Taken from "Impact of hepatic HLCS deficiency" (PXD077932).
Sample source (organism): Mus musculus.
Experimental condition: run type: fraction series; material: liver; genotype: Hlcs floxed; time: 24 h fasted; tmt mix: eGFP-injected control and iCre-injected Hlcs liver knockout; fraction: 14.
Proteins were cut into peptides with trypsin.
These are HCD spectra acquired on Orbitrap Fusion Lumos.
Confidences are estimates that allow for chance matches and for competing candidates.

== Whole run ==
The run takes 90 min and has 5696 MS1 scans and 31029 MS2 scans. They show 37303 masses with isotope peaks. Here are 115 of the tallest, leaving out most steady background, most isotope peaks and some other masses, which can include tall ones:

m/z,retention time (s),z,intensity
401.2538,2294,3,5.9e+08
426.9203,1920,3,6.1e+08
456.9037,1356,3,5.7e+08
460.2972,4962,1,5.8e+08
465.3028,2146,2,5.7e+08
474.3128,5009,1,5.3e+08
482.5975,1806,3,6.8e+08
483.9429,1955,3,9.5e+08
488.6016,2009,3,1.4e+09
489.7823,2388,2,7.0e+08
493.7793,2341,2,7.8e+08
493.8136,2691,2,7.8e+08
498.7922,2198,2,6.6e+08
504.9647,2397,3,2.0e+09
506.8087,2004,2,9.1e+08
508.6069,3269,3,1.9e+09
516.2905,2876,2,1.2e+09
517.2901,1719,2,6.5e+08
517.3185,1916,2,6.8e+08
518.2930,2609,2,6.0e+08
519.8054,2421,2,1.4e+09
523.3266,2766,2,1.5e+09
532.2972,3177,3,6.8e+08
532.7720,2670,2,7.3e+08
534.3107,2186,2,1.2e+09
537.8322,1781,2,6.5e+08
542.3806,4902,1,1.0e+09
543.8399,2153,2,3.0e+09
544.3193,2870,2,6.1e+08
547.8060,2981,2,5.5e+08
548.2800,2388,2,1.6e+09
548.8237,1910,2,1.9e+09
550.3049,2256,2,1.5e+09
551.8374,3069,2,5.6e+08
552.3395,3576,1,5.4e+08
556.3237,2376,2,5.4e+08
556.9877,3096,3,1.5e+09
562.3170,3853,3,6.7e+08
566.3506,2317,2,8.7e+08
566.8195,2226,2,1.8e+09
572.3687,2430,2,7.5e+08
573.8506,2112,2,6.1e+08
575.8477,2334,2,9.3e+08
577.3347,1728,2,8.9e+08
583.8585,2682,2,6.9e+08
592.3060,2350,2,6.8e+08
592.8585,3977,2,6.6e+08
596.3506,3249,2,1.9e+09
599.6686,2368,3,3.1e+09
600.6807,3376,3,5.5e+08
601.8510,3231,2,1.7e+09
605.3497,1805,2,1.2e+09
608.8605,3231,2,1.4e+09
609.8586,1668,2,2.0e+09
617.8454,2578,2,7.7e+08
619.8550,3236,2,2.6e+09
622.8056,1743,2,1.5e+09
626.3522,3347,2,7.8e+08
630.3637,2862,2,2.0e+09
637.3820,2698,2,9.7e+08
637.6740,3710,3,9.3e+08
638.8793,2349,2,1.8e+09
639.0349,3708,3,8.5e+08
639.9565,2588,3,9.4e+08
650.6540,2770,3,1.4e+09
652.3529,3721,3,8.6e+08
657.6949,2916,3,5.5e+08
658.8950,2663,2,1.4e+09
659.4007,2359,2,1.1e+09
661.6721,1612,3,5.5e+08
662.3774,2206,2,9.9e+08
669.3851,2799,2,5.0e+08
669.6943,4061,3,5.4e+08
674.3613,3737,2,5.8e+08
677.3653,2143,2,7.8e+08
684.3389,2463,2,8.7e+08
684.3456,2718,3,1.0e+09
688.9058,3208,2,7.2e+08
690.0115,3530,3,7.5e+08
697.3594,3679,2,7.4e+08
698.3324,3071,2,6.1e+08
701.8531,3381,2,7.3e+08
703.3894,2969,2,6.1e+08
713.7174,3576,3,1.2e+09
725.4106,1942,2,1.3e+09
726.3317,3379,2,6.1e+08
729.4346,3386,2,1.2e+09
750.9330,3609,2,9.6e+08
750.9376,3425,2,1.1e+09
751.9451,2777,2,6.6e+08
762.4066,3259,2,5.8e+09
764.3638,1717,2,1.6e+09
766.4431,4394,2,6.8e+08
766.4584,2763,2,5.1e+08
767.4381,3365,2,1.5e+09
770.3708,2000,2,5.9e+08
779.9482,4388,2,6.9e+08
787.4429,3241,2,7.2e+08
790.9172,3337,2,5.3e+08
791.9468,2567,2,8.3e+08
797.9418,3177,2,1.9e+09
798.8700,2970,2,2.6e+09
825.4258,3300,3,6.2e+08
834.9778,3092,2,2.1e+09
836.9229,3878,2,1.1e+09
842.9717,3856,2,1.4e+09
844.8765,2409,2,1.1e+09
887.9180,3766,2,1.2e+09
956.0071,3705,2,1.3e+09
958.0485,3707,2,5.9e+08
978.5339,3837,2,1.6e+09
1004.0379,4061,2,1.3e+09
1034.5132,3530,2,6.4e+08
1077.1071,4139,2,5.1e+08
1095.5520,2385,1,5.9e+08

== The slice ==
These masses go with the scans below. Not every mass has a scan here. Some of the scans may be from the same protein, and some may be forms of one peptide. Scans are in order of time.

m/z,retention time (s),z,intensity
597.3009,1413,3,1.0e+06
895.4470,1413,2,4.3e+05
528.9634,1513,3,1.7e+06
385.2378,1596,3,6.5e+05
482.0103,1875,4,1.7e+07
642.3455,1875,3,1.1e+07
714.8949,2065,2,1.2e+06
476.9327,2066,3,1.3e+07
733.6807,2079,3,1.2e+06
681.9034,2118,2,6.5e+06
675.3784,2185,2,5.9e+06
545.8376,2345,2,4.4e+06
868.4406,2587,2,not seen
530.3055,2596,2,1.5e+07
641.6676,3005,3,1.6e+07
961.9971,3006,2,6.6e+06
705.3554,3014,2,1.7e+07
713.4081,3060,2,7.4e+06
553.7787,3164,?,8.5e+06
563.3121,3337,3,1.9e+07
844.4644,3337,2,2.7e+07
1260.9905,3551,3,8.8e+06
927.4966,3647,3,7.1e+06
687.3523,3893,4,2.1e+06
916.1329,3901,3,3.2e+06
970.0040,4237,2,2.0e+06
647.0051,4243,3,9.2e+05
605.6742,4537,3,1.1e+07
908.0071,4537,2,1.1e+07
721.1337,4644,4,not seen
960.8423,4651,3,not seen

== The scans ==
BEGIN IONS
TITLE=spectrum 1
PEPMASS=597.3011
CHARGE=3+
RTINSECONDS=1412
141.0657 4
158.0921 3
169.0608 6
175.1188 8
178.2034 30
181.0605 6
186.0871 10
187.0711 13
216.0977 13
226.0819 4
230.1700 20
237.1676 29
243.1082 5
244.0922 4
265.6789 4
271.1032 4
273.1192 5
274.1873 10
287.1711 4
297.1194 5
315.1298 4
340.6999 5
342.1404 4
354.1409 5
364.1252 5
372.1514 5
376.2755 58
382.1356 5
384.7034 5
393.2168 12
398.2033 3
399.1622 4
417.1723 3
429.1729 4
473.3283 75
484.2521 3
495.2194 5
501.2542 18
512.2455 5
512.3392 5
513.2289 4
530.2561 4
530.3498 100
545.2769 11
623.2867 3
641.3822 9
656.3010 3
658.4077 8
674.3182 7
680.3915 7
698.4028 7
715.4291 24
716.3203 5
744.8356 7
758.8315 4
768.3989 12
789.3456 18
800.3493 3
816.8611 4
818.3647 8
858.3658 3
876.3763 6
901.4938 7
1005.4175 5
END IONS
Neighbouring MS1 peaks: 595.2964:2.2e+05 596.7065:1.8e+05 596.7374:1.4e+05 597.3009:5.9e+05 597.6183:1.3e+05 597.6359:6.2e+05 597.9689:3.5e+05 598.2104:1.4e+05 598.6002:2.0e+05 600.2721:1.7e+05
Assigned peaks: 158.0921 (int. QG-CO), 169.0608 (int. GE-H2O), 186.0871 (int. QG), 187.0711 (int. GE), 216.0977 (b2), 226.0819 (int. GEG-H2O), 230.1700 (cleaved tag), 237.1676 (y2++), 243.1082 (int. GQG), 244.0922 (int. GEG), 265.6789 (y3++), 273.1192 (b3), 297.1194 (int. EGQ-H2O), 315.1298 (int. EGQ), 342.1404 (b4-H2O), 372.1514 (int. GEGQ), 376.2755 (y1), 399.1622 (b5-H2O), 417.1723 (b5), 473.3283 (y2), 512.2455 (b6-H2O), 512.3392 (y3-H2O), 513.2289 (b6-NH3), 530.2561 (b6), 530.3498 (y3), 641.3822 (y4-NH3), 658.4077 (y4), 698.4028 (y5-NH3), 715.4291 (y5), 800.3493 (b10-H2O), 818.3647 (b10), 901.4938 (y7)
ID: SQGSGLSSGGAGEGQGPK[TMT6plex], 99%
From: Bifunctional glutamate/proline--tRNA ligase (Eprs1, Q8CGC7)

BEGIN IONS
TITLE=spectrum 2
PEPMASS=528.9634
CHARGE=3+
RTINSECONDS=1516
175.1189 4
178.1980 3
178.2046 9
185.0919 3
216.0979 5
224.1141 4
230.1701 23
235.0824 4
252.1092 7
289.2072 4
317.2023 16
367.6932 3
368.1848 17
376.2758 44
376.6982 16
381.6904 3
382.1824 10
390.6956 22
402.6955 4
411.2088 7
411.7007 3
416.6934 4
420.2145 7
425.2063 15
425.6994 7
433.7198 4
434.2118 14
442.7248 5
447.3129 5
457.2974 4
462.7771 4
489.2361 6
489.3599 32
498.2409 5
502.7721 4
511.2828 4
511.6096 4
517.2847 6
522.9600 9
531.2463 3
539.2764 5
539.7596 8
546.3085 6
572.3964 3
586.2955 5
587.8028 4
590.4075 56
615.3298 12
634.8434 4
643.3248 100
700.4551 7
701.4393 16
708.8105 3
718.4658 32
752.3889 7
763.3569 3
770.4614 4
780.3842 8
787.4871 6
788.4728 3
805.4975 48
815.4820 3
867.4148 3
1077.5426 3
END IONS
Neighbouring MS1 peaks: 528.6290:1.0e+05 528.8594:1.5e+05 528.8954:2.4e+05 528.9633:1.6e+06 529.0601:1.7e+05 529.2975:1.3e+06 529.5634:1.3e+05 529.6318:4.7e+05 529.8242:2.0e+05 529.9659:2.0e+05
Assigned peaks: 216.0979 (int. SQ), 224.1141 (int. NH-CO), 230.1701 (cleaved tag), 252.1092 (int. NH), 289.2072 (a1), 317.2023 (b1), 376.2758 (y1), 381.6904 (b5-H2O++), 382.1824 (b5-NH3++), 390.6956 (b5++), 425.2063 (b6-H2O++), 425.6994 (b6-NH3++), 434.2118 (b6++), 462.7771 (y6-H2O++), 489.2361 (b7-H2O++), 489.3599 (y2), 498.2409 (b7++), 522.9600 (precursor-H2O+++), 539.7596 (b8-H2O++), 572.3964 (y3-H2O), 590.4075 (y3), 615.3298 (a4), 634.8434 (y9++), 643.3248 (b4), 700.4551 (y4-H2O), 701.4393 (y4-NH3), 718.4658 (y4), 752.3889 (a5), 763.3569 (b5-NH3), 780.3842 (b5), 787.4871 (y5-H2O), 788.4728 (y5-NH3), 805.4975 (y5), 867.4148 (b6)
ID: [TMT6plex]-SPDNHSQTLK[TMT6plex], 99%
From: Tyrosine-protein phosphatase non-receptor type 12 (Ptpn12, P35831)

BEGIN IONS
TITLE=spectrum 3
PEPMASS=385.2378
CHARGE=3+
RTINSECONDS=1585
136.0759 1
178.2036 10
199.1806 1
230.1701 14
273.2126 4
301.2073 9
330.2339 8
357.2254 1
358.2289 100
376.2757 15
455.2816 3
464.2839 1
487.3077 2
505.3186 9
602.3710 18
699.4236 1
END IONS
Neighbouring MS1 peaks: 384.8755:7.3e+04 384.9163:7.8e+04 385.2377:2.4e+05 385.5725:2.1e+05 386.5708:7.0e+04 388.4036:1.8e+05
Assigned peaks: 230.1701 (cleaved tag), 273.2126 (a1), 301.2073 (b1), 330.2339 (a2), 358.2289 (b2), 376.2757 (y1), 455.2816 (b3), 487.3077 (y2-H2O), 505.3186 (y2), 602.3710 (y3), 699.4236 (y4)
ID: [TMT6plex]-AGPPPEK[TMT6plex], 99%
From: Heterogeneous nuclear ribonucleoprotein U-like protein 1 (Hnrnpul1, Q8VDM6)

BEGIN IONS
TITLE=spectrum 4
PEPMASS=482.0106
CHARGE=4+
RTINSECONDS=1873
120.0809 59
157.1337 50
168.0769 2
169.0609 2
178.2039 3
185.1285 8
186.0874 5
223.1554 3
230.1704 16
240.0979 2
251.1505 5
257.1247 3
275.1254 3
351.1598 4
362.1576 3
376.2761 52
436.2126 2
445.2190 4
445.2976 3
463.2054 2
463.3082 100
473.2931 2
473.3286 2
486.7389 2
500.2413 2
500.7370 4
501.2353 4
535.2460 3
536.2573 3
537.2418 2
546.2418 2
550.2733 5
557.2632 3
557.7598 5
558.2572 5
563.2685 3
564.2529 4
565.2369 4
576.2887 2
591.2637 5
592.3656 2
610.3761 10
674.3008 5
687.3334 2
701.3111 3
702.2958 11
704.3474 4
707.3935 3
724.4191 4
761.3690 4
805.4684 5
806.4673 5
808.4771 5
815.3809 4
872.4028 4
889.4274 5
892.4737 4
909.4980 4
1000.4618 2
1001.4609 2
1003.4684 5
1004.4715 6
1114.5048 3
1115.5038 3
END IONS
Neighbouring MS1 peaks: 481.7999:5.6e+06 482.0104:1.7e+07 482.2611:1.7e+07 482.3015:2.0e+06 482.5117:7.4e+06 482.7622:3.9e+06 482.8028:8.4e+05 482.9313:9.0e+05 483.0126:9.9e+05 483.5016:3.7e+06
Assigned peaks: 120.0809 (immonium F), 157.1337 (a2), 185.1285 (b2), 186.0874 (int. QG), 223.1554 (y2-H2O++), 230.1704 (cleaved tag), 251.1505 (int. HL), 257.1247 (int. QGA), 275.1254 (int. HH), 362.1576 (int. SHH), 376.2761 (y1), 445.2976 (y2-H2O), 463.2054 (int. TSHH), 463.3082 (y2), 592.3656 (y3-H2O), 610.3761 (y3), 707.3935 (y4-NH3), 724.4191 (y4), 892.4737 (y6-NH3), 909.4980 (y6)
ID: AIQGATSHHLGQNFSK[TMT6plex], 90%
From: Bifunctional glutamate/proline--tRNA ligase (Eprs1, Q8CGC7)

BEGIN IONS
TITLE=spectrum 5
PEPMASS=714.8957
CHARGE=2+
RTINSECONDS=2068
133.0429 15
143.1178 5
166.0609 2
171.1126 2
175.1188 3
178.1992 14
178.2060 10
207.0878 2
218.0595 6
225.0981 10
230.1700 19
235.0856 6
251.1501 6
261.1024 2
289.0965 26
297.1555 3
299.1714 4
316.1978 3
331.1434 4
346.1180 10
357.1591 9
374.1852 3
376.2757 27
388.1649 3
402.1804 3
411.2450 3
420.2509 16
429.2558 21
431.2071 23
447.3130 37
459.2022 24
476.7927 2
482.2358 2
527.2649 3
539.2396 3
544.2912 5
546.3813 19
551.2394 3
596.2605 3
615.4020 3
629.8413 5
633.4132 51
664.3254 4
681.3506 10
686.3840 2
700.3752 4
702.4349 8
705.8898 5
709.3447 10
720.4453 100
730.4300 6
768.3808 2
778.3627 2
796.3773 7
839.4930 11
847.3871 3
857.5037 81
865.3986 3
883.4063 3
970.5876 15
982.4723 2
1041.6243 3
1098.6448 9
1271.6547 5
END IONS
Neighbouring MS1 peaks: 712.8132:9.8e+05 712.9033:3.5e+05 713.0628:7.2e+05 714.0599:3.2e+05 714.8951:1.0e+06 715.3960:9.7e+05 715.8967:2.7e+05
Assigned peaks: 133.0429 (immonium C(cam)), 143.1178 (a2), 171.1126 (b2), 207.0878 (int. HS-H2O), 218.0595 (int. C[Carbamidomethyl]G), 225.0981 (int. HS), 230.1700 (cleaved tag), 251.1501 (int. IH), 289.0965 (int. C[Carbamidomethyl]GA), 331.1434 (b3), 376.2757 (y1), 388.1649 (b4), 402.1804 (int. LC[Carbamidomethyl]GA), 420.2509 (y6-H2O++), 429.2558 (y6++), 431.2071 (a5), 447.3130 (y2), 459.2022 (b5), 476.7927 (y7-H2O++), 527.2649 (b11++), 546.3813 (y3), 615.4020 (y4-H2O), 629.8413 (y10++), 633.4132 (y4), 681.3506 (a7), 686.3840 (y11++), 702.4349 (y5-H2O), 705.8898 (precursor-H2O++), 709.3447 (b7), 720.4453 (y5), 768.3808 (a8), 778.3627 (b8-H2O), 796.3773 (b8), 839.4930 (y6-H2O), 857.5037 (y6), 865.3986 (b9-H2O), 883.4063 (b9), 970.5876 (y7), 982.4723 (b10), 1041.6243 (y8), 1098.6448 (y9)
ID: GLC[Carbamidomethyl]GAIHSSVAK[TMT6plex], 99%
From: ATP synthase F(1) complex subunit gamma, mitochondrial (Atp5f1c, Q91VR2)

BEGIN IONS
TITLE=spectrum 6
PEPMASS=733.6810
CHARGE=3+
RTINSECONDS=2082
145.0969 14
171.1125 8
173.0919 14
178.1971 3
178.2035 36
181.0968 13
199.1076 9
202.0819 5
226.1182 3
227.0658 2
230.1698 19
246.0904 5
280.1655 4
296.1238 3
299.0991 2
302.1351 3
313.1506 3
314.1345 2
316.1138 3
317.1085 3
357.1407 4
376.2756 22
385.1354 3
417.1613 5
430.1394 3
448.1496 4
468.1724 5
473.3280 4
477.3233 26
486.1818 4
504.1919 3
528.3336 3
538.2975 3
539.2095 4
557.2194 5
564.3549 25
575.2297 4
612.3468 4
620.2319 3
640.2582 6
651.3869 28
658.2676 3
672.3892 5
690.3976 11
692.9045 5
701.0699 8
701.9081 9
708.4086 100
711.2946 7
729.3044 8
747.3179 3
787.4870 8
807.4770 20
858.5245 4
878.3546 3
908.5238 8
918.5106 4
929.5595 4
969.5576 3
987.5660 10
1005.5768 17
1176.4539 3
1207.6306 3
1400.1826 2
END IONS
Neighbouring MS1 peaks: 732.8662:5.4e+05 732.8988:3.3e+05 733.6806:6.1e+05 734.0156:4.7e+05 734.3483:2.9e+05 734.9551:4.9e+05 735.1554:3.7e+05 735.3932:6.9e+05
Assigned peaks: 145.0969 (a2), 171.1125 (int. PT-CO), 173.0919 (b2), 181.0968 (int. PT-H2O), 199.1076 (int. PT), 202.0819 (int. NS), 230.1698 (cleaved tag), 246.0904 (int. MN), 296.1238 (int. DPT-H2O), 299.0991 (int. NSD-H2O), 302.1351 (b3), 314.1345 (int. DPT), 316.1138 (int. AED), 317.1085 (int. NSD), 376.2756 (y1), 417.1613 (b4), 448.1496 (int. MNSD), 477.3233 (y2), 486.1818 (b5-H2O), 504.1919 (b5), 557.2194 (b6-H2O), 564.3549 (y3), 575.2297 (b6), 651.3869 (y4), 658.2676 (b7-H2O), 690.3976 (y5-H2O), 708.4086 (y5), 729.3044 (b8-H2O), 747.3179 (b8), 807.4770 (y6), 878.3546 (b9), 908.5238 (y7), 987.5660 (y8-H2O), 1005.5768 (y8), 1176.4539 (b12-H2O), 1207.6306 (y10)
ID: TAEDSATAMNSDPTVGSSTK[TMT6plex], 99%
From: RNA-binding protein 47 (Rbm47, Q91WT8)

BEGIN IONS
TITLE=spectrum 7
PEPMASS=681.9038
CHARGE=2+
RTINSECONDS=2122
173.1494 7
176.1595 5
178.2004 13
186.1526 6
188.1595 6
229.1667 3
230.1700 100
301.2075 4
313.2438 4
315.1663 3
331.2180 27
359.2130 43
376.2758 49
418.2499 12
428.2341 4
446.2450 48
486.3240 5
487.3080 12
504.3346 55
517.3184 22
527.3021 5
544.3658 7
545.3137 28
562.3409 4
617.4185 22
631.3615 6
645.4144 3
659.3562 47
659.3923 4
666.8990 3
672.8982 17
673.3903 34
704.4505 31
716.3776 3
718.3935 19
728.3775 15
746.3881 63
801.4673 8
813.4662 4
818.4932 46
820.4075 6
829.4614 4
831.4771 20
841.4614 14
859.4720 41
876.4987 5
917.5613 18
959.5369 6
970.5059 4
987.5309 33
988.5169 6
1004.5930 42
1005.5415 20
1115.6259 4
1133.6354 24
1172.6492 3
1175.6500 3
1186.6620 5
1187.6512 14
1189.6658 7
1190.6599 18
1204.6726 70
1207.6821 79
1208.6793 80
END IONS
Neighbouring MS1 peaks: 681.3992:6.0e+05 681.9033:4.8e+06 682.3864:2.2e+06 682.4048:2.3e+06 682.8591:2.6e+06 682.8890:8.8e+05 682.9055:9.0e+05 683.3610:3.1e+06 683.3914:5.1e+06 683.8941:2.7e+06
Assigned peaks: 230.1700 (cleaved tag), 315.1663 (int. NSI), 331.2180 (a1), 359.2130 (b1), 376.2758 (y1), 418.2499 (a2), 428.2341 (b2-H2O), 446.2450 (b2), 486.3240 (y2-H2O), 487.3080 (y2-NH3), 504.3346 (y2), 517.3184 (a3), 527.3021 (b3-H2O), 545.3137 (b3), 617.4185 (y3), 631.3615 (a4), 659.3562 (b4), 672.8982 (precursor-H2O++), 673.3903 (precursor-NH3++), 704.4505 (y4), 718.3935 (a5), 728.3775 (b5-H2O), 746.3881 (b5), 801.4673 (y5-NH3), 818.4932 (y5), 831.4771 (a6), 841.4614 (b6-H2O), 859.4720 (b6), 917.5613 (y6), 959.5369 (a7), 970.5059 (b7-NH3), 987.5309 (b7), 1004.5930 (y7)
ID: [TMT6plex]-ESVNSIQK[TMT6plex], 99%
From: Carnitine O-acetyltransferase (Crat, P47934)

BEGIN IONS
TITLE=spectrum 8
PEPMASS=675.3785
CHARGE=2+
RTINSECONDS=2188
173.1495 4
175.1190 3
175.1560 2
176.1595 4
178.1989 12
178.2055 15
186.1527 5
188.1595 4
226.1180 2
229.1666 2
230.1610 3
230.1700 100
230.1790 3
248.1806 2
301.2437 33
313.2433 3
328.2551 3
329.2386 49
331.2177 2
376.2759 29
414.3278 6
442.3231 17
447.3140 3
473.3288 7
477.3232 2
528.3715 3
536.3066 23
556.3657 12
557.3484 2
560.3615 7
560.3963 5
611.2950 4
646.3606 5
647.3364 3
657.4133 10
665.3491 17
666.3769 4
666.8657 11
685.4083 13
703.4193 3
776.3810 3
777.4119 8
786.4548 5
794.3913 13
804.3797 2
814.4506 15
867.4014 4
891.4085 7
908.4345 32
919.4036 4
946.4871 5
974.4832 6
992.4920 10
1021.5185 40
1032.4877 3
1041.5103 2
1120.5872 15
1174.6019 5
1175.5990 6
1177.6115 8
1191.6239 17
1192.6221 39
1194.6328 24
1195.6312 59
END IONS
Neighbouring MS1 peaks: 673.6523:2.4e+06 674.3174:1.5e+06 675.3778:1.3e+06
Assigned peaks: 230.1700 (cleaved tag), 301.2437 (a1), 329.2386 (b1), 376.2759 (y1), 414.3278 (a2), 442.3231 (b2), 528.3715 (a3), 536.3066 (y2), 556.3657 (b3), 647.3364 (y3-H2O), 657.4133 (a4), 665.3491 (y3), 666.3769 (precursor-H2O++), 666.8657 (precursor-NH3++), 685.4083 (b4), 776.3810 (y4-H2O), 786.4548 (a5), 794.3913 (y4), 814.4506 (b5), 891.4085 (y5-NH3), 908.4345 (y5), 946.4871 (a6), 974.4832 (b6), 1021.5185 (y6)
ID: [TMT6plex]-VINEEC[Carbamidomethyl]K[TMT6plex], 99%
From: Adhesion G protein-coupled receptor E1 (Adgre1, Q61549)

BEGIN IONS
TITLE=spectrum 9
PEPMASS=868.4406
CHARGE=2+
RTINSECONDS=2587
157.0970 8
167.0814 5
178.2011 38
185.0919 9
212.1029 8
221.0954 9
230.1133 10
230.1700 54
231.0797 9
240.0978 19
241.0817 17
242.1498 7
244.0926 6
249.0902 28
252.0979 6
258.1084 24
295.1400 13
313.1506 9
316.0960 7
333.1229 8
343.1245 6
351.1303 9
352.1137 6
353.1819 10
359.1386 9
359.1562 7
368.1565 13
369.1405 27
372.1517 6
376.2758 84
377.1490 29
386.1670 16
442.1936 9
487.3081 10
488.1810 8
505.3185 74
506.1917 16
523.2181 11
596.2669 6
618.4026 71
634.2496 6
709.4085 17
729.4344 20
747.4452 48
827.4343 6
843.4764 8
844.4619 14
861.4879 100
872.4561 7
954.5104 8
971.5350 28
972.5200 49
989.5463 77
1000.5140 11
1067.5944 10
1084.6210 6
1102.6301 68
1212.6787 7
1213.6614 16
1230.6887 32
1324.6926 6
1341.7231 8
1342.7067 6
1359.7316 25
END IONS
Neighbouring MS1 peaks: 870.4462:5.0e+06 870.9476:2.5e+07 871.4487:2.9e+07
Assigned peaks: 185.0919 (b2-CH4SO), 212.1029 (int. TQ-H2O), 221.0954 (a2), 230.1133 (int. TQ), 230.1700 (cleaved tag), 231.0797 (b2-H2O), 240.0978 (int. QE-H2O), 242.1498 (int. QL), 244.0926 (int. NE), 249.0902 (b2), 258.1084 (int. QE), 313.1506 (b3-CH4SO), 359.1386 (b3-H2O), 359.1562 (int. TQE), 368.1565 (int. QEQ-H2O), 372.1517 (int. QNE), 376.2758 (y1), 377.1490 (b3), 386.1670 (int. QEQ), 442.1936 (b4-CH4SO), 487.3081 (y2-H2O), 488.1810 (b4-H2O), 505.3185 (y2), 506.1917 (b4), 618.4026 (y3), 634.2496 (b5), 729.4344 (y4-H2O), 747.4452 (y4), 843.4764 (y5-H2O), 844.4619 (y5-NH3), 861.4879 (y5), 971.5350 (y6-H2O), 972.5200 (y6-NH3), 989.5463 (y6), 1084.6210 (y7-H2O), 1102.6301 (y7), 1212.6787 (y8-H2O), 1213.6614 (y8-NH3), 1230.6887 (y8), 1341.7231 (y9-H2O), 1342.7067 (y9-NH3), 1359.7316 (y9)
ID: M[Oxidation]TQEQLQNELEK[TMT6plex], 99%
From: ELKS/Rab6-interacting/CAST family member 1 (Erc1, Q99MI1)

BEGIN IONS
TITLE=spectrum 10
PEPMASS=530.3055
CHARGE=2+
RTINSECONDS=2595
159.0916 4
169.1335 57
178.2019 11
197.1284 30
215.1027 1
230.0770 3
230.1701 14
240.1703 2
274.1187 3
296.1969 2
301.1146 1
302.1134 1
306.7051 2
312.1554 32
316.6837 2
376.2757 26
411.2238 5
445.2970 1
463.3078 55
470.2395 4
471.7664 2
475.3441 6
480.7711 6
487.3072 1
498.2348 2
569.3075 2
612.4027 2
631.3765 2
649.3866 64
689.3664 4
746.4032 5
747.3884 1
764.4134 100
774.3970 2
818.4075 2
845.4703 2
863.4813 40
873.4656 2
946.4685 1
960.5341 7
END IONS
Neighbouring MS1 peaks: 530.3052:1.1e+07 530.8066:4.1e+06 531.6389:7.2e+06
Assigned peaks: 159.0916 (immonium W), 169.1335 (a2), 197.1284 (b2), 215.1027 (int. VD), 230.1701 (cleaved tag), 274.1187 (int. WS), 296.1969 (b3), 302.1134 (int. DW), 312.1554 (int. PVD), 376.2757 (y1), 411.2238 (b4), 445.2970 (y2-H2O), 463.3078 (y2), 471.7664 (y6-H2O++), 480.7711 (y6++), 498.2348 (int. PVDW), 631.3765 (y3-H2O), 649.3866 (y3), 746.4032 (y4-H2O), 747.3884 (y4-NH3), 764.4134 (y4), 845.4703 (y5-H2O), 863.4813 (y5), 960.5341 (y6)
ID: VPVDWSK[TMT6plex], 99%
From: Plastin-3 (Pls3, Q99K51)

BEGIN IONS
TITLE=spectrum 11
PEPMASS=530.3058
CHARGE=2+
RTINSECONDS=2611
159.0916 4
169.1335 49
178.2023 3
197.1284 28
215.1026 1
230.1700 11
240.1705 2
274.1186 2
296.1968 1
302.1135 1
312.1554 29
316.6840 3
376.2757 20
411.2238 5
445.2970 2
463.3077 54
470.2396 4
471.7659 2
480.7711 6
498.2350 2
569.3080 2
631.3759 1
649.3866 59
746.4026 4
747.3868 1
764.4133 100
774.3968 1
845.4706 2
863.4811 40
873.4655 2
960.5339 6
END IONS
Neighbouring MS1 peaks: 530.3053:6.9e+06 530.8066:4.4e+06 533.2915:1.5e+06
The same precursor as scan 10 and at about the same time. Recurring here: scan 10's b4, y1, y2, y3, y4, y5, y6 and y6++.
Assigned peaks: 159.0916 (immonium W), 169.1335 (a2), 197.1284 (b2), 215.1026 (int. VD), 230.1700 (cleaved tag), 274.1186 (int. WS), 296.1968 (b3), 302.1135 (int. DW), 312.1554 (int. PVD), 376.2757 (y1), 411.2238 (b4), 445.2970 (y2-H2O), 463.3077 (y2), 471.7659 (y6-H2O++), 480.7711 (y6++), 498.2350 (int. PVDW), 631.3759 (y3-H2O), 649.3866 (y3), 746.4026 (y4-H2O), 747.3868 (y4-NH3), 764.4133 (y4), 845.4706 (y5-H2O), 863.4811 (y5), 960.5339 (y6)
ID: VPVDWSK[TMT6plex], 99%
From: Plastin-3 (Pls3, Q99K51)

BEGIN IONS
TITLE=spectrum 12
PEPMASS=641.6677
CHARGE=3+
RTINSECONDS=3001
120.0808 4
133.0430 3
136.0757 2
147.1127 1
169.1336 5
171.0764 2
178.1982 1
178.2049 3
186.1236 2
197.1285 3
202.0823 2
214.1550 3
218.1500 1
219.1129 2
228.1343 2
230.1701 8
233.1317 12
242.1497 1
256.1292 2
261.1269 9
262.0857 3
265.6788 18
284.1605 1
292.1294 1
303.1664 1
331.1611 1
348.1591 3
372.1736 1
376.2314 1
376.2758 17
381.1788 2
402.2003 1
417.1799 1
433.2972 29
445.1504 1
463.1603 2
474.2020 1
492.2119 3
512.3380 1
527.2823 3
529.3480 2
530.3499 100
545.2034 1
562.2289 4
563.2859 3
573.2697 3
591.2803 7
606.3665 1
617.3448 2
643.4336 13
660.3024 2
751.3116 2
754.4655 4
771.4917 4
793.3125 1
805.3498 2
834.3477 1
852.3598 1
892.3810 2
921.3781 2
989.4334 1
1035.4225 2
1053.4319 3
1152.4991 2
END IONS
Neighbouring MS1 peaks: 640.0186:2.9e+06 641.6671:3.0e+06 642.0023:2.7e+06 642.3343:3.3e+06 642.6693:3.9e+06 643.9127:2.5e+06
Assigned peaks: 133.0430 (immonium C(cam)), 197.1285 (b2-CH4SO), 202.0823 (int. SN), 214.1550 (int. QL-CO), 228.1343 (int. VQ), 230.1701 (cleaved tag), 233.1317 (a2), 242.1497 (int. QL), 261.1269 (b2), 262.0857 (int. C[Carbamidomethyl]T), 265.6788 (y3++), 284.1605 (b3-CH4SO), 331.1611 (int. SSGV), 348.1591 (b3), 376.2758 (y1), 402.2003 (int. TSNV), 417.1799 (b4-H2O), 433.2972 (y2), 463.1603 (int. C[Carbamidomethyl]TSN), 474.2020 (b5-H2O), 492.2119 (b5), 512.3380 (y3-H2O), 527.2823 (b6-CH4SO), 530.3499 (y3), 563.2859 (a6), 573.2697 (b6-H2O), 591.2803 (b6), 643.4336 (y4), 751.3116 (b7), 754.4655 (y5-NH3), 771.4917 (y5), 834.3477 (b8-H2O), 852.3598 (b8), 921.3781 (b9-H2O), 989.4334 (b10-CH4SO), 1035.4225 (b10-H2O), 1053.4319 (b10), 1152.4991 (b11)
ID: M[Oxidation]LSSGVC[Carbamidomethyl]TSNVQLPGK[TMT6plex], 99%
From: Retinol dehydrogenase 11 (Rdh11, Q9QYF1)

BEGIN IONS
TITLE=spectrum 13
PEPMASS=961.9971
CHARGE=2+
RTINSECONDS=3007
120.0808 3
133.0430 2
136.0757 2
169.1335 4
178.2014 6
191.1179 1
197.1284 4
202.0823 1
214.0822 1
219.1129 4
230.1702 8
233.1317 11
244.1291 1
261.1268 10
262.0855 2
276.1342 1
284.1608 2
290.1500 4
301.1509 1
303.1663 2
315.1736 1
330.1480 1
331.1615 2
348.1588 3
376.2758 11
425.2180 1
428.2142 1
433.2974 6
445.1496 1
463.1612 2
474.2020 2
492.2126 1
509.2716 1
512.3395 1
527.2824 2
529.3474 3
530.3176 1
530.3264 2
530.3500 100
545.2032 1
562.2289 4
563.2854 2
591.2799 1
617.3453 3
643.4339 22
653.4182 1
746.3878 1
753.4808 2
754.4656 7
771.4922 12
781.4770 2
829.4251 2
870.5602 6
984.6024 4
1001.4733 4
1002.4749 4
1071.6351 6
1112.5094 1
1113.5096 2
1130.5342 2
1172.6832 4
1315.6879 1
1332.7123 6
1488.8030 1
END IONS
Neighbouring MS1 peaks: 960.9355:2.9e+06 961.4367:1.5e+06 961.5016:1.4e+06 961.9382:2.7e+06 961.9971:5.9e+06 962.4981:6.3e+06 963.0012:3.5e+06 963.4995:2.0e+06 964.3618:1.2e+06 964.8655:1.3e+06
Same neutral mass as scan 12, at another charge and at about the same time. Shared peaks include scan 12's b3, b5, b6, y1, y2, y3, y4 and y5.
Assigned peaks: 133.0430 (immonium C(cam)), 197.1284 (b2-CH4SO), 202.0823 (int. SN), 230.1702 (cleaved tag), 233.1317 (a2), 244.1291 (int. SGV), 261.1268 (b2), 262.0855 (int. C[Carbamidomethyl]T), 284.1608 (b3-CH4SO), 301.1509 (int. SNV), 330.1480 (b3-H2O), 331.1615 (int. SSGV), 348.1588 (b3), 376.2758 (y1), 428.2142 (b5-CH4SO), 433.2974 (y2), 463.1612 (int. C[Carbamidomethyl]TSN), 474.2020 (b5-H2O), 492.2126 (b5), 512.3395 (y3-H2O), 527.2824 (b6-CH4SO), 530.3500 (y3), 563.2854 (a6), 591.2799 (b6), 643.4339 (y4), 754.4656 (y5-NH3), 771.4922 (y5), 870.5602 (y6), 984.6024 (y7), 1071.6351 (y8), 1172.6832 (y9), 1315.6879 (y10-NH3), 1332.7123 (y10), 1488.8030 (y12)
ID: M[Oxidation]LSSGVC[Carbamidomethyl]TSNVQLPGK[TMT6plex], 99%
From: Retinol dehydrogenase 11 (Rdh11, Q9QYF1)

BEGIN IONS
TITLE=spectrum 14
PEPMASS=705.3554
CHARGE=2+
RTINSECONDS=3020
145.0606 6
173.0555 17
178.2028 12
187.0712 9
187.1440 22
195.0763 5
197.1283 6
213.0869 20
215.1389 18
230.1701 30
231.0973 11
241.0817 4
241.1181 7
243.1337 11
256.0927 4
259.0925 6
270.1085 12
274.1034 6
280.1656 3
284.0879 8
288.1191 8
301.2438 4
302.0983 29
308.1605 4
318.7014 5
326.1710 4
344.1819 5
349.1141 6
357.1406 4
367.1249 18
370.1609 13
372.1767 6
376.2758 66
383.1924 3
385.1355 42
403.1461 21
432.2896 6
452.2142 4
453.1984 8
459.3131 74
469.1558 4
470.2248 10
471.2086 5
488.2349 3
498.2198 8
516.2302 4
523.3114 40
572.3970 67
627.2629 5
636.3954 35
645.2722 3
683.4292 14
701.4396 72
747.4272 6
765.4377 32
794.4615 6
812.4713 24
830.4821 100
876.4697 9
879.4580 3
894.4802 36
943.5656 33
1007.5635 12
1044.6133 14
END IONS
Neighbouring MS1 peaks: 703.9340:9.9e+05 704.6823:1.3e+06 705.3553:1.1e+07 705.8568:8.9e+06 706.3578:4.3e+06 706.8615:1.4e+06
Assigned peaks: 145.0606 (a2), 173.0555 (b2), 230.1701 (cleaved tag), 270.1085 (int. GET-H2O), 274.1034 (a3), 284.0879 (b3-H2O), 288.1191 (int. GET), 302.0983 (b3), 326.1710 (int. ETL-H2O), 344.1819 (int. ETL), 372.1767 (int. LEE), 376.2758 (y1), 385.1355 (b4-H2O), 403.1461 (b4), 459.3131 (y2-CH4SO), 488.2349 (a5), 498.2198 (b5-H2O), 516.2302 (b5), 523.3114 (y2), 572.3970 (y3-CH4SO), 627.2629 (b6-H2O), 636.3954 (y3), 645.2722 (b6), 701.4396 (y4-CH4SO), 747.4272 (y4-H2O), 765.4377 (y4), 830.4821 (y5-CH4SO), 876.4697 (y5-H2O), 894.4802 (y5), 943.5656 (y6-CH4SO), 1007.5635 (y6), 1044.6133 (y7-CH4SO)
ID: DGETLEELM[Oxidation]K[TMT6plex], 99%
From: Plastin-3 (Pls3, Q99K51)

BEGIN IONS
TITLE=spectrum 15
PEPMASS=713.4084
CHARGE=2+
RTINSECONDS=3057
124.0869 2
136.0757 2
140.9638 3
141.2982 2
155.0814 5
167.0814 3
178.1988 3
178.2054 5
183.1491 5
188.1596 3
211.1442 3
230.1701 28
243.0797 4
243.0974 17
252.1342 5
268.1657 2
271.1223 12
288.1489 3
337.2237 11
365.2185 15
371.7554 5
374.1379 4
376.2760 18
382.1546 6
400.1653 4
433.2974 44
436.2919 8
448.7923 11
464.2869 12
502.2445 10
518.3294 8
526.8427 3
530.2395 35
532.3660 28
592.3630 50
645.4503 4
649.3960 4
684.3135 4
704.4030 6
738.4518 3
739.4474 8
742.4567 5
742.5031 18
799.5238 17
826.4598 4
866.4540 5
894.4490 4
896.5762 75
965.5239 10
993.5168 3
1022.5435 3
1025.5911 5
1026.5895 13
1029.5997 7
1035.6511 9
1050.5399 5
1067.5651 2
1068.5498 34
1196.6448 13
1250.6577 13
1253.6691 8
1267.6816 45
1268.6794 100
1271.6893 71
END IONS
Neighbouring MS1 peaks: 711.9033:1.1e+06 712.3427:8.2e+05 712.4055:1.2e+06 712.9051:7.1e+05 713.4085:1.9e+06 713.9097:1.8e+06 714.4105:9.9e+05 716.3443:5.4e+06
Assigned peaks: 155.0814 (int. PG), 183.1491 (int. PL-CO), 211.1442 (int. PL), 230.1701 (cleaved tag), 243.0974 (b2), 252.1342 (int. PGP), 268.1657 (int. GPL), 288.1489 (int. MR), 365.2185 (int. PGPL), 371.7554 (y5++), 374.1379 (b3), 376.2760 (y1), 433.2974 (y2), 448.7923 (y7++), 464.2869 (int. PGPLV), 502.2445 (a4), 518.3294 (y8-NH3++), 526.8427 (y8++), 530.2395 (b4), 532.3660 (y3), 592.3630 (y9++), 645.4503 (y4), 684.3135 (b6), 704.4030 (precursor-H2O++), 742.5031 (y5), 799.5238 (y6), 866.4540 (a8), 894.4490 (b8), 896.5762 (y7), 965.5239 (a9), 993.5168 (b9), 1022.5435 (a10), 1035.6511 (y8-NH3), 1050.5399 (b10)
ID: [Acetyl]-AEMRPGPLVGK[TMT6plex], 99%
From: Alpha-tocopherol transfer protein (Ttpa, Q8BWP5)

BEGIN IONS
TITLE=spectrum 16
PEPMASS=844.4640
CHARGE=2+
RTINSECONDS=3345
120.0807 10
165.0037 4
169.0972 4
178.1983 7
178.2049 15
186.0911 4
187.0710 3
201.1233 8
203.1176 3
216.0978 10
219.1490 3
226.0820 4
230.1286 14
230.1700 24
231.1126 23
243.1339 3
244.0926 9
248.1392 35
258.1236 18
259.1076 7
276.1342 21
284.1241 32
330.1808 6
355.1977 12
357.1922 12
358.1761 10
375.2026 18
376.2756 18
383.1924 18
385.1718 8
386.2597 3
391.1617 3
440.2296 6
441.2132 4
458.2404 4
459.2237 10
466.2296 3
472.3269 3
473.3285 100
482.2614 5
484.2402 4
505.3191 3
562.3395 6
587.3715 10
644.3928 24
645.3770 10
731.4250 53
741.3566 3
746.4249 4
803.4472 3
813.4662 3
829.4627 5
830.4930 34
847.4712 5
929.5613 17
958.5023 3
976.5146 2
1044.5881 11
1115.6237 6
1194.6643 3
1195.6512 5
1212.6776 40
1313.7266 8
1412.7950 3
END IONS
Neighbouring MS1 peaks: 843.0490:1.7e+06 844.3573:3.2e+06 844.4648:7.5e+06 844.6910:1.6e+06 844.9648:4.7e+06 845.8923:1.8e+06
Assigned peaks: 120.0807 (immonium F), 169.0972 (int. PA), 187.0710 (int. AD), 201.1233 (int. VT), 230.1700 (cleaved tag), 248.1392 (a2), 258.1236 (b2-H2O), 259.1076 (b2-NH3), 276.1342 (b2), 284.1241 (int. PAD), 357.1922 (b3-H2O), 358.1761 (b3-NH3), 375.2026 (b3), 376.2756 (y1), 383.1924 (int. PADV), 385.1718 (int. TPAD), 458.2404 (b4-H2O), 459.2237 (b4-NH3), 473.3285 (y2), 482.2614 (int. PADVV), 587.3715 (y3), 644.3928 (y4), 731.4250 (y5), 741.3566 (b7-H2O), 813.4662 (y6-NH3), 830.4930 (y6), 929.5613 (y7), 1044.5881 (y8), 1115.6237 (y9), 1194.6643 (y10-H2O), 1195.6512 (y10-NH3), 1212.6776 (y10), 1313.7266 (y11), 1412.7950 (y12)
ID: QFVTPADVVSGNPK[TMT6plex], 99%
From: Plastin-3 (Pls3, Q99K51) (or a close relative)

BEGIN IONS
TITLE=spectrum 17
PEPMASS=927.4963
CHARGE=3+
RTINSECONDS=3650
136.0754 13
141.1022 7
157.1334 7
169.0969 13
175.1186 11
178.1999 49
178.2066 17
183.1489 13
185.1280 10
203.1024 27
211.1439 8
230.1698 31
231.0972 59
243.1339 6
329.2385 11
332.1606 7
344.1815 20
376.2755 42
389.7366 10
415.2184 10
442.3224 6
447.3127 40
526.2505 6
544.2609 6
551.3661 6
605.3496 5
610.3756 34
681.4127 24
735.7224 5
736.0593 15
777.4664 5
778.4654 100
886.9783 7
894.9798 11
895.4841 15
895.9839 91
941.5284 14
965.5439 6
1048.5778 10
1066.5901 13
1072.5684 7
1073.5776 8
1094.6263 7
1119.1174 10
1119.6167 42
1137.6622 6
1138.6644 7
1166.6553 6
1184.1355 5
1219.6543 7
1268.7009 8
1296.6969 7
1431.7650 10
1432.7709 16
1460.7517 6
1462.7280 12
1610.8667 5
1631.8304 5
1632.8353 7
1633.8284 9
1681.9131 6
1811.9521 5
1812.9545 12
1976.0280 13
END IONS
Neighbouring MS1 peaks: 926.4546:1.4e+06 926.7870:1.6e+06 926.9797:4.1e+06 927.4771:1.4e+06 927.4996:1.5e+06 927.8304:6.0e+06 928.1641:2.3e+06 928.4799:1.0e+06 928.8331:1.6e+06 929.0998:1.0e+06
Assigned peaks: 136.0754 (immonium Y), 141.1022 (int. PA-CO), 157.1334 (int. LA-CO), 169.0969 (int. PA), 183.1489 (int. PI-CO), 185.1280 (int. LA), 203.1024 (a2), 211.1439 (int. PI), 230.1698 (cleaved tag), 231.0972 (b2), 243.1339 (int. EL), 332.1606 (int. TVM), 344.1815 (b3), 376.2755 (y1), 389.7366 (y5++), 415.2184 (b4), 447.3127 (y2), 526.2505 (b5-H2O), 544.2609 (b5), 551.3661 (int. PIAIR), 610.3756 (y3), 681.4127 (y4), 778.4654 (y5), 941.5284 (y6), 1072.5684 (y7), 1073.5776 (y7 isotope), 1094.6263 (b10), 1119.1174 (y18++)
ID: TELAEPIAIRPTSETVMYPAYAK[TMT6plex], 99%
From: Bifunctional glutamate/proline--tRNA ligase (Eprs1, Q8CGC7)

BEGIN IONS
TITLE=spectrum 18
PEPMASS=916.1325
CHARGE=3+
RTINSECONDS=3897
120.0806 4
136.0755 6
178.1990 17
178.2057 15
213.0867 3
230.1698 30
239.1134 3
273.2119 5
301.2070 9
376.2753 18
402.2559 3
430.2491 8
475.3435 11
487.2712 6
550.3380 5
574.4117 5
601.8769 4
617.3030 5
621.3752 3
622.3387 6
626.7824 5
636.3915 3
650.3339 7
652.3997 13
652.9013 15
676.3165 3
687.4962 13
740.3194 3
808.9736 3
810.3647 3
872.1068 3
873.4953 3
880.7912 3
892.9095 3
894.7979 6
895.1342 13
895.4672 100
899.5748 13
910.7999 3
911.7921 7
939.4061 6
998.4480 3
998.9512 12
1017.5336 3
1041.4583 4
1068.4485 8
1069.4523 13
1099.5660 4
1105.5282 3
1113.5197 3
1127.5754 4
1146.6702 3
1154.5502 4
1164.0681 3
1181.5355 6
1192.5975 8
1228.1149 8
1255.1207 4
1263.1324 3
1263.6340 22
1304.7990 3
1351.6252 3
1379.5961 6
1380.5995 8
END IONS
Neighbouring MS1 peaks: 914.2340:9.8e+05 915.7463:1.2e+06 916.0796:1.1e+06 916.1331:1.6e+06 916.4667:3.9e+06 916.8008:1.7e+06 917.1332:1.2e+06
Assigned peaks: 120.0806 (immonium F), 136.0755 (immonium Y), 230.1698 (cleaved tag), 273.2119 (a1), 301.2070 (b1), 376.2753 (y1), 402.2559 (a2), 430.2491 (b2), 475.3435 (y2), 487.2712 (b3), 574.4117 (y3), 601.8769 (y8++), 622.3387 (a4), 650.3339 (b4), 652.3997 (y9++), 652.9013 (y9++ isotope), 687.4962 (y4), 810.3647 (b5), 894.7979 (precursor-CH4SO+++), 895.1342 (precursor-CH4SO+++ isotope), 899.5748 (y6), 939.4061 (b6), 1068.4485 (b7), 1181.5355 (b8), 1379.5961 (b10-CH4SO), 1380.5995 (b10-CH4SO isotope)
ID: [TMT6plex]-AEGYC[Carbamidomethyl]EELM[Oxidation]DTFRPDIVVK[TMT6plex], 99%
From: F-box only protein 6 (Fbxo6, Q9QZN4)

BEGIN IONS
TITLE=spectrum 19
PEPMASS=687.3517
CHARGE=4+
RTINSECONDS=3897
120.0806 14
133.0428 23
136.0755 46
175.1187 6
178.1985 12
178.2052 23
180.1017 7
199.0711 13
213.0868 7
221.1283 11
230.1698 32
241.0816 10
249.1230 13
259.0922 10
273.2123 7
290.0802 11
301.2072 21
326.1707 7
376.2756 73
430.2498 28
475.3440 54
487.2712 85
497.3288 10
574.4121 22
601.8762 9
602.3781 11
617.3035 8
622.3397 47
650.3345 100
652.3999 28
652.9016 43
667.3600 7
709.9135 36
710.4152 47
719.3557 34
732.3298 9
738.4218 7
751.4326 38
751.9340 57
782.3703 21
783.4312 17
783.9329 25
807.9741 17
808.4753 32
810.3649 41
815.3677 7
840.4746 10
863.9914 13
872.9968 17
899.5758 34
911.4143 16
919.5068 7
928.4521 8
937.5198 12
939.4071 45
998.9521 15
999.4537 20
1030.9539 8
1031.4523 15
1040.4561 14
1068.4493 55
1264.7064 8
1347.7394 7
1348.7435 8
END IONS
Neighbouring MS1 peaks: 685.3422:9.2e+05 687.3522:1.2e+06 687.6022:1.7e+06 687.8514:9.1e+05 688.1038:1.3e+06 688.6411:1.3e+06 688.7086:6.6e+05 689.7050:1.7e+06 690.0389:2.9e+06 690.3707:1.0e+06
The same neutral mass as scan 18, in a different charge state and at about the same time. Shared peaks include scan 18's b6, b7, y1, y2, y3, y6, y8++ and y9++.
Assigned peaks: 120.0806 (immonium F), 133.0428 (immonium C(cam)), 136.0755 (immonium Y), 213.0868 (int. PD), 221.1283 (int. TF-CO), 230.1698 (cleaved tag), 241.0816 (int. EE-H2O), 249.1230 (int. TF), 259.0922 (int. EE), 273.2123 (a1), 290.0802 (int. C[Carbamidomethyl]E), 301.2072 (b1), 326.1707 (int. PDI), 376.2756 (y1), 430.2498 (b2), 475.3440 (y2), 487.2712 (b3), 574.4121 (y3), 601.8762 (y8++), 602.3781 (y8++ isotope), 622.3397 (a4), 650.3345 (b4), 652.3999 (y9++), 652.9016 (y9++ isotope), 709.9135 (y10++), 710.4152 (y10++ isotope), 751.4326 (y11-CH4SO++), 751.9340 (y11-CH4SO++ isotope), 782.3703 (a5), 783.4312 (y11++), 783.9329 (y11++ isotope), 810.3649 (b5), 899.5758 (y6), 911.4143 (a6), 939.4071 (b6), 1040.4561 (a7), 1068.4493 (b7)
ID: [TMT6plex]-AEGYC[Carbamidomethyl]EELM[Oxidation]DTFRPDIVVK[TMT6plex], 99%
From: F-box only protein 6 (Fbxo6, Q9QZN4)

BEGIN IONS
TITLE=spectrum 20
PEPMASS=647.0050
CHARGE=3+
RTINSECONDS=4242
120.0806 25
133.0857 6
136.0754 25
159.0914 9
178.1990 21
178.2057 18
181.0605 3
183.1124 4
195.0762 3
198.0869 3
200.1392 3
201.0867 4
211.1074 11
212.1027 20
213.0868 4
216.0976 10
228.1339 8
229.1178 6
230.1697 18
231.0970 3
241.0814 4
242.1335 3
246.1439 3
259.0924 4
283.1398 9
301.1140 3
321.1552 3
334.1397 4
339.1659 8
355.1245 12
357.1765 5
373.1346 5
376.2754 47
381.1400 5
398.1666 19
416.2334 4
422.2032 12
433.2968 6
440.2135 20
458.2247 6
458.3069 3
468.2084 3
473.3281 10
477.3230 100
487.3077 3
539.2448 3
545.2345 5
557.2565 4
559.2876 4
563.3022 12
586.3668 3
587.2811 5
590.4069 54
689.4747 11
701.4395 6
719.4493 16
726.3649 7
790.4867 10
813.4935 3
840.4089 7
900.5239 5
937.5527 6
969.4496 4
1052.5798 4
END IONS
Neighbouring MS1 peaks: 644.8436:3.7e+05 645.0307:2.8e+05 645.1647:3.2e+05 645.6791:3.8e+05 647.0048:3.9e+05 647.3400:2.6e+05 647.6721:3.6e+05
Assigned peaks: 136.0754 (immonium Y), 159.0914 (immonium W), 198.0869 (int. SQ-H2O), 200.1392 (int. NL-CO), 201.0867 (int. AE), 216.0976 (int. SQ), 228.1339 (int. NL), 230.1697 (cleaved tag), 231.0970 (a2), 241.0814 (b2-H2O), 259.0924 (b2), 339.1659 (int. ENL-H2O), 355.1245 (b3-H2O), 357.1765 (int. ENL), 373.1346 (b3), 376.2754 (y1), 468.2084 (b4-H2O), 477.3230 (y2), 539.2448 (b5-H2O), 557.2565 (b5), 590.4069 (y3), 689.4747 (y4)
ID: EENLAEWYSQVITK[TMT6plex], 99%
From: Bifunctional glutamate/proline--tRNA ligase (Eprs1, Q8CGC7)

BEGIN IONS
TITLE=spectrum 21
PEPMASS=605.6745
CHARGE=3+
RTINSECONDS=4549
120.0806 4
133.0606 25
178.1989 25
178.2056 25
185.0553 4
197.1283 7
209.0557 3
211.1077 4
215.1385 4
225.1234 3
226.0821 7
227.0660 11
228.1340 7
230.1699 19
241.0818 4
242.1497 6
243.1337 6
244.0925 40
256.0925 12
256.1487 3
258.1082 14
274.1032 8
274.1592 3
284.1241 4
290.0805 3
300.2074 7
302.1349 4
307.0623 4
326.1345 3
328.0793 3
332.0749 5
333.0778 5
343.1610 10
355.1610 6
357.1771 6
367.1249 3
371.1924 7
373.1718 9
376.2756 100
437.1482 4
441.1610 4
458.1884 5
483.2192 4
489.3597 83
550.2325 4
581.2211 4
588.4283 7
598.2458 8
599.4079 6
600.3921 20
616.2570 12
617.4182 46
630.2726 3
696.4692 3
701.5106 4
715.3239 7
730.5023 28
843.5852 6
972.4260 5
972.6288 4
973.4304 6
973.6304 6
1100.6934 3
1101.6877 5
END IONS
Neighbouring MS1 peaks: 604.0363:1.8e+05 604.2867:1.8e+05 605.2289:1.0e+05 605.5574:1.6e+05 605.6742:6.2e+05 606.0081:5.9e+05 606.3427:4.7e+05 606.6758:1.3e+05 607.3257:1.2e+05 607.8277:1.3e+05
Assigned peaks: 215.1385 (int. EL-CO), 225.1234 (int. EL-H2O), 226.0821 (b2-H2O), 227.0660 (b2-NH3), 228.1340 (int. QV), 230.1699 (cleaved tag), 242.1497 (int. LQ), 243.1337 (int. EL), 244.0925 (b2), 256.0925 (int. DSA-H2O), 258.1082 (int. QE), 274.1032 (int. DSA), 284.1241 (int. VDS-H2O), 302.1349 (int. VDS), 326.1345 (b3-NH3), 343.1610 (b3), 357.1771 (int. VQE), 371.1924 (int. QEL), 373.1718 (int. VDSA), 376.2756 (y1), 441.1610 (b4-NH3), 458.1884 (b4), 489.3597 (y2), 598.2458 (b6-H2O), 599.4079 (y3-H2O), 616.2570 (b6), 617.4182 (y3), 715.3239 (b7), 730.5023 (y4), 843.5852 (y5), 972.4260 (b9), 972.6288 (y6), 1100.6934 (y7)
ID: DQVDSAVQELLQLK[TMT6plex], 99%
From: Bifunctional glutamate/proline--tRNA ligase (Eprs1, Q8CGC7)

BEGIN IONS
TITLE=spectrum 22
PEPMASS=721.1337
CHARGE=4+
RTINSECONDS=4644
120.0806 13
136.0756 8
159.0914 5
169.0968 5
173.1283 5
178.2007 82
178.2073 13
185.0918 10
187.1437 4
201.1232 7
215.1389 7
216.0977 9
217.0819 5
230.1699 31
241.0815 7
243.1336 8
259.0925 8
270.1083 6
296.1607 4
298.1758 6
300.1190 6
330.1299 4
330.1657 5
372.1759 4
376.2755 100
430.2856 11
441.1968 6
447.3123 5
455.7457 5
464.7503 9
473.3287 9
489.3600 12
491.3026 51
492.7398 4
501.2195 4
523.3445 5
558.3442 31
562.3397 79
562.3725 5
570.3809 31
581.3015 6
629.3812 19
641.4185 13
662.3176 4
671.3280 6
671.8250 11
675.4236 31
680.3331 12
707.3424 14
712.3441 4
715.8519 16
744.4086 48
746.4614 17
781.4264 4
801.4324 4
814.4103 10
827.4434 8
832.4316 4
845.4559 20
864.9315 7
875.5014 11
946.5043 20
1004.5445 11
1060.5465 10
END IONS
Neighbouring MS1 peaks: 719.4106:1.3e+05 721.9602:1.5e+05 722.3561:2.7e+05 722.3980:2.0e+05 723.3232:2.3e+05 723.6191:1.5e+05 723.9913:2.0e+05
Assigned peaks: 187.1437 (int. LT-CO), 215.1389 (int. LT), 216.0977 (int. TN), 217.0819 (int. DT), 230.1699 (cleaved tag), 241.0815 (int. EE-H2O), 243.1336 (int. LE), 259.0925 (int. EE), 330.1299 (int. EEA), 372.1759 (int. LEE), 376.2755 (y1), 430.2856 (b2), 491.3026 (y2), 558.3442 (b3), 562.3397 (y3), 629.3812 (b4), 675.4236 (y4), 744.4086 (b5), 746.4614 (y5), 827.4434 (b6-H2O), 845.4559 (b6), 875.5014 (y6), 946.5043 (b7), 1004.5445 (y7), 1060.5465 (b8)
ID: [TMT6plex]-SLQADTTNTDTALTTLEEALADK[TMT6plex] as its M+1 isotope, 99%
From: ELKS/Rab6-interacting/CAST family member 1 (Erc1, Q99MI1)

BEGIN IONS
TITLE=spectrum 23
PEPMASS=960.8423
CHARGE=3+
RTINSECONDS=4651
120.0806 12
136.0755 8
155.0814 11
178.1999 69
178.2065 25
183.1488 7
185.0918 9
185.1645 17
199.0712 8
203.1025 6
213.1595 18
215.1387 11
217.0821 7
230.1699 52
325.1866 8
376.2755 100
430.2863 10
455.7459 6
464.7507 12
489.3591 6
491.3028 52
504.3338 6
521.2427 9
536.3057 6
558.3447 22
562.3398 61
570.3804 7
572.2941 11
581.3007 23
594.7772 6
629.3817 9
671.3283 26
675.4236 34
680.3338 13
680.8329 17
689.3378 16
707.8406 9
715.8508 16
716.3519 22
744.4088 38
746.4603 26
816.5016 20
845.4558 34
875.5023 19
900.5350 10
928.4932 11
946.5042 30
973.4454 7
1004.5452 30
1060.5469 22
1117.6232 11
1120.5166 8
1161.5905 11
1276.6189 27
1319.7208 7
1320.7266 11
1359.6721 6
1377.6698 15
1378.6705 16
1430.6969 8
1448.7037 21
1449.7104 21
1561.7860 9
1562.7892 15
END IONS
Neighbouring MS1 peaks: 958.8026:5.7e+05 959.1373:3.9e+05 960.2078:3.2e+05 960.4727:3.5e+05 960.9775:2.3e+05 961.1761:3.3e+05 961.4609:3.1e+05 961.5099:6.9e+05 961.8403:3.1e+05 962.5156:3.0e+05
Assigned peaks: 185.0918 (int. TT-H2O), 199.0712 (int. DT-H2O), 203.1025 (int. TT), 215.1387 (int. LT), 217.0821 (int. DT), 230.1699 (cleaved tag), 376.2755 (y1), 430.2863 (b2), 491.3028 (y2), 558.3447 (b3), 562.3398 (y3), 629.3817 (b4), 675.4236 (y4), 744.4088 (b5), 746.4603 (y5), 845.4558 (b6), 875.5023 (y6), 928.4932 (b7-H2O), 946.5042 (b7), 1004.5452 (y7), 1060.5469 (b8), 1117.6232 (y8), 1161.5905 (b9), 1276.6189 (b10), 1319.7208 (y10), 1320.7266 (y10 isotope), 1377.6698 (b11), 1378.6705 (b11 isotope), 1430.6969 (b12-H2O), 1448.7037 (b12), 1449.7104 (b12 isotope), 1561.7860 (b13), 1562.7892 (b13 isotope)
ID: [TMT6plex]-SLQADTTNTDTALTTLEEALADK[TMT6plex], 99%
From: ELKS/Rab6-interacting/CAST family member 1 (Erc1, Q99MI1)

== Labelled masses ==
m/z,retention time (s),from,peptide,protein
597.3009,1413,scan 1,SQGSGLSSGGAGEGQGPK[TMT6plex],Eprs1
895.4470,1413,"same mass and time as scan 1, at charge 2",SQGSGLSSGGAGEGQGPK[TMT6plex],Eprs1
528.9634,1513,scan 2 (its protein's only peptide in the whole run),[TMT6plex]-SPDNHSQTLK[TMT6plex],Ptpn12 (rests on one peptide)
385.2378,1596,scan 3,[TMT6plex]-AGPPPEK[TMT6plex],Hnrnpul1
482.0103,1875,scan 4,AIQGATSHHLGQNFSK[TMT6plex],Eprs1
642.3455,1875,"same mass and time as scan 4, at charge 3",AIQGATSHHLGQNFSK[TMT6plex],Eprs1
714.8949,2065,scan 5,GLC[Carbamidomethyl]GAIHSSVAK[TMT6plex],Atp5f1c
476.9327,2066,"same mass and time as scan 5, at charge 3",GLC[Carbamidomethyl]GAIHSSVAK[TMT6plex],Atp5f1c
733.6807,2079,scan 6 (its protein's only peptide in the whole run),TAEDSATAMNSDPTVGSSTK[TMT6plex],Rbm47 (rests on one peptide)
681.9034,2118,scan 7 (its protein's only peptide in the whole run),[TMT6plex]-ESVNSIQK[TMT6plex],Crat (rests on one peptide)
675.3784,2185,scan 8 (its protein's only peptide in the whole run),[TMT6plex]-VINEEC[Carbamidomethyl]K[TMT6plex],Adgre1 (rests on one peptide)
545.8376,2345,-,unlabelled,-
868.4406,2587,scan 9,M[Oxidation]TQEQLQNELEK[TMT6plex],Erc1
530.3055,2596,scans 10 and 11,VPVDWSK[TMT6plex],Pls3
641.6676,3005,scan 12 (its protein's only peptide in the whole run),M[Oxidation]LSSGVC[Carbamidomethyl]TSNVQLPGK[TMT6plex],Rdh11 (rests on one peptide)
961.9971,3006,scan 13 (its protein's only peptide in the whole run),M[Oxidation]LSSGVC[Carbamidomethyl]TSNVQLPGK[TMT6plex],Rdh11 (rests on one peptide)
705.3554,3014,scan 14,DGETLEELM[Oxidation]K[TMT6plex],Pls3
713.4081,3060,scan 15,[Acetyl]-AEMRPGPLVGK[TMT6plex],Ttpa
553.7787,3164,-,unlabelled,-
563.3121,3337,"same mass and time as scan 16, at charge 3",QFVTPADVVSGNPK[TMT6plex],Pls3 (or a close relative)
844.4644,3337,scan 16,QFVTPADVVSGNPK[TMT6plex],Pls3 (or a close relative)
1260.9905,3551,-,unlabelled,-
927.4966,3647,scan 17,TELAEPIAIRPTSETVMYPAYAK[TMT6plex],Eprs1
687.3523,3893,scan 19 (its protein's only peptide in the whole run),[TMT6plex]-AEGYC[Carbamidomethyl]EELM[Oxidation]DTFRPDIVVK[TMT6plex],Fbxo6 (rests on one peptide)
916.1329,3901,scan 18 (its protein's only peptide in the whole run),[TMT6plex]-AEGYC[Carbamidomethyl]EELM[Oxidation]DTFRPDIVVK[TMT6plex],Fbxo6 (rests on one peptide)
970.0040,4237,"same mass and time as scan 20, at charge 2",EENLAEWYSQVITK[TMT6plex],Eprs1
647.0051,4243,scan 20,EENLAEWYSQVITK[TMT6plex],Eprs1
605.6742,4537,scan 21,DQVDSAVQELLQLK[TMT6plex],Eprs1
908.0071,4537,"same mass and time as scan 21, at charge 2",DQVDSAVQELLQLK[TMT6plex],Eprs1
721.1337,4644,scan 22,[TMT6plex]-SLQADTTNTDTALTTLEEALADK[TMT6plex] as its M+1 isotope,Erc1
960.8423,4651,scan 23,[TMT6plex]-SLQADTTNTDTALTTLEEALADK[TMT6plex],Erc1

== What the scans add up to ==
- Scans 1, 4, 17, 20 and 21: 5 peptides of Bifunctional glutamate/proline--tRNA ligase (Eprs1, Q8CGC7). These scans cover residues 926-939, 992-1009, 1021-1034, 1110-1132 and 1235-1250 of its 1512 residues.
- Scans 9, 22 and 23: 2 peptides of ELKS/Rab6-interacting/CAST family member 1 (Erc1, Q99MI1). These scans cover residues 603-625 and 1071-1082 of its 1120 residues.
- Scans 10, 11, 14 and 16: 3 peptides of Plastin-3 (Pls3, Q99K51). These scans cover residues 257-266, 351-364 and 438-444 of its 630 residues. 1 of the peptides could also come from a close relative.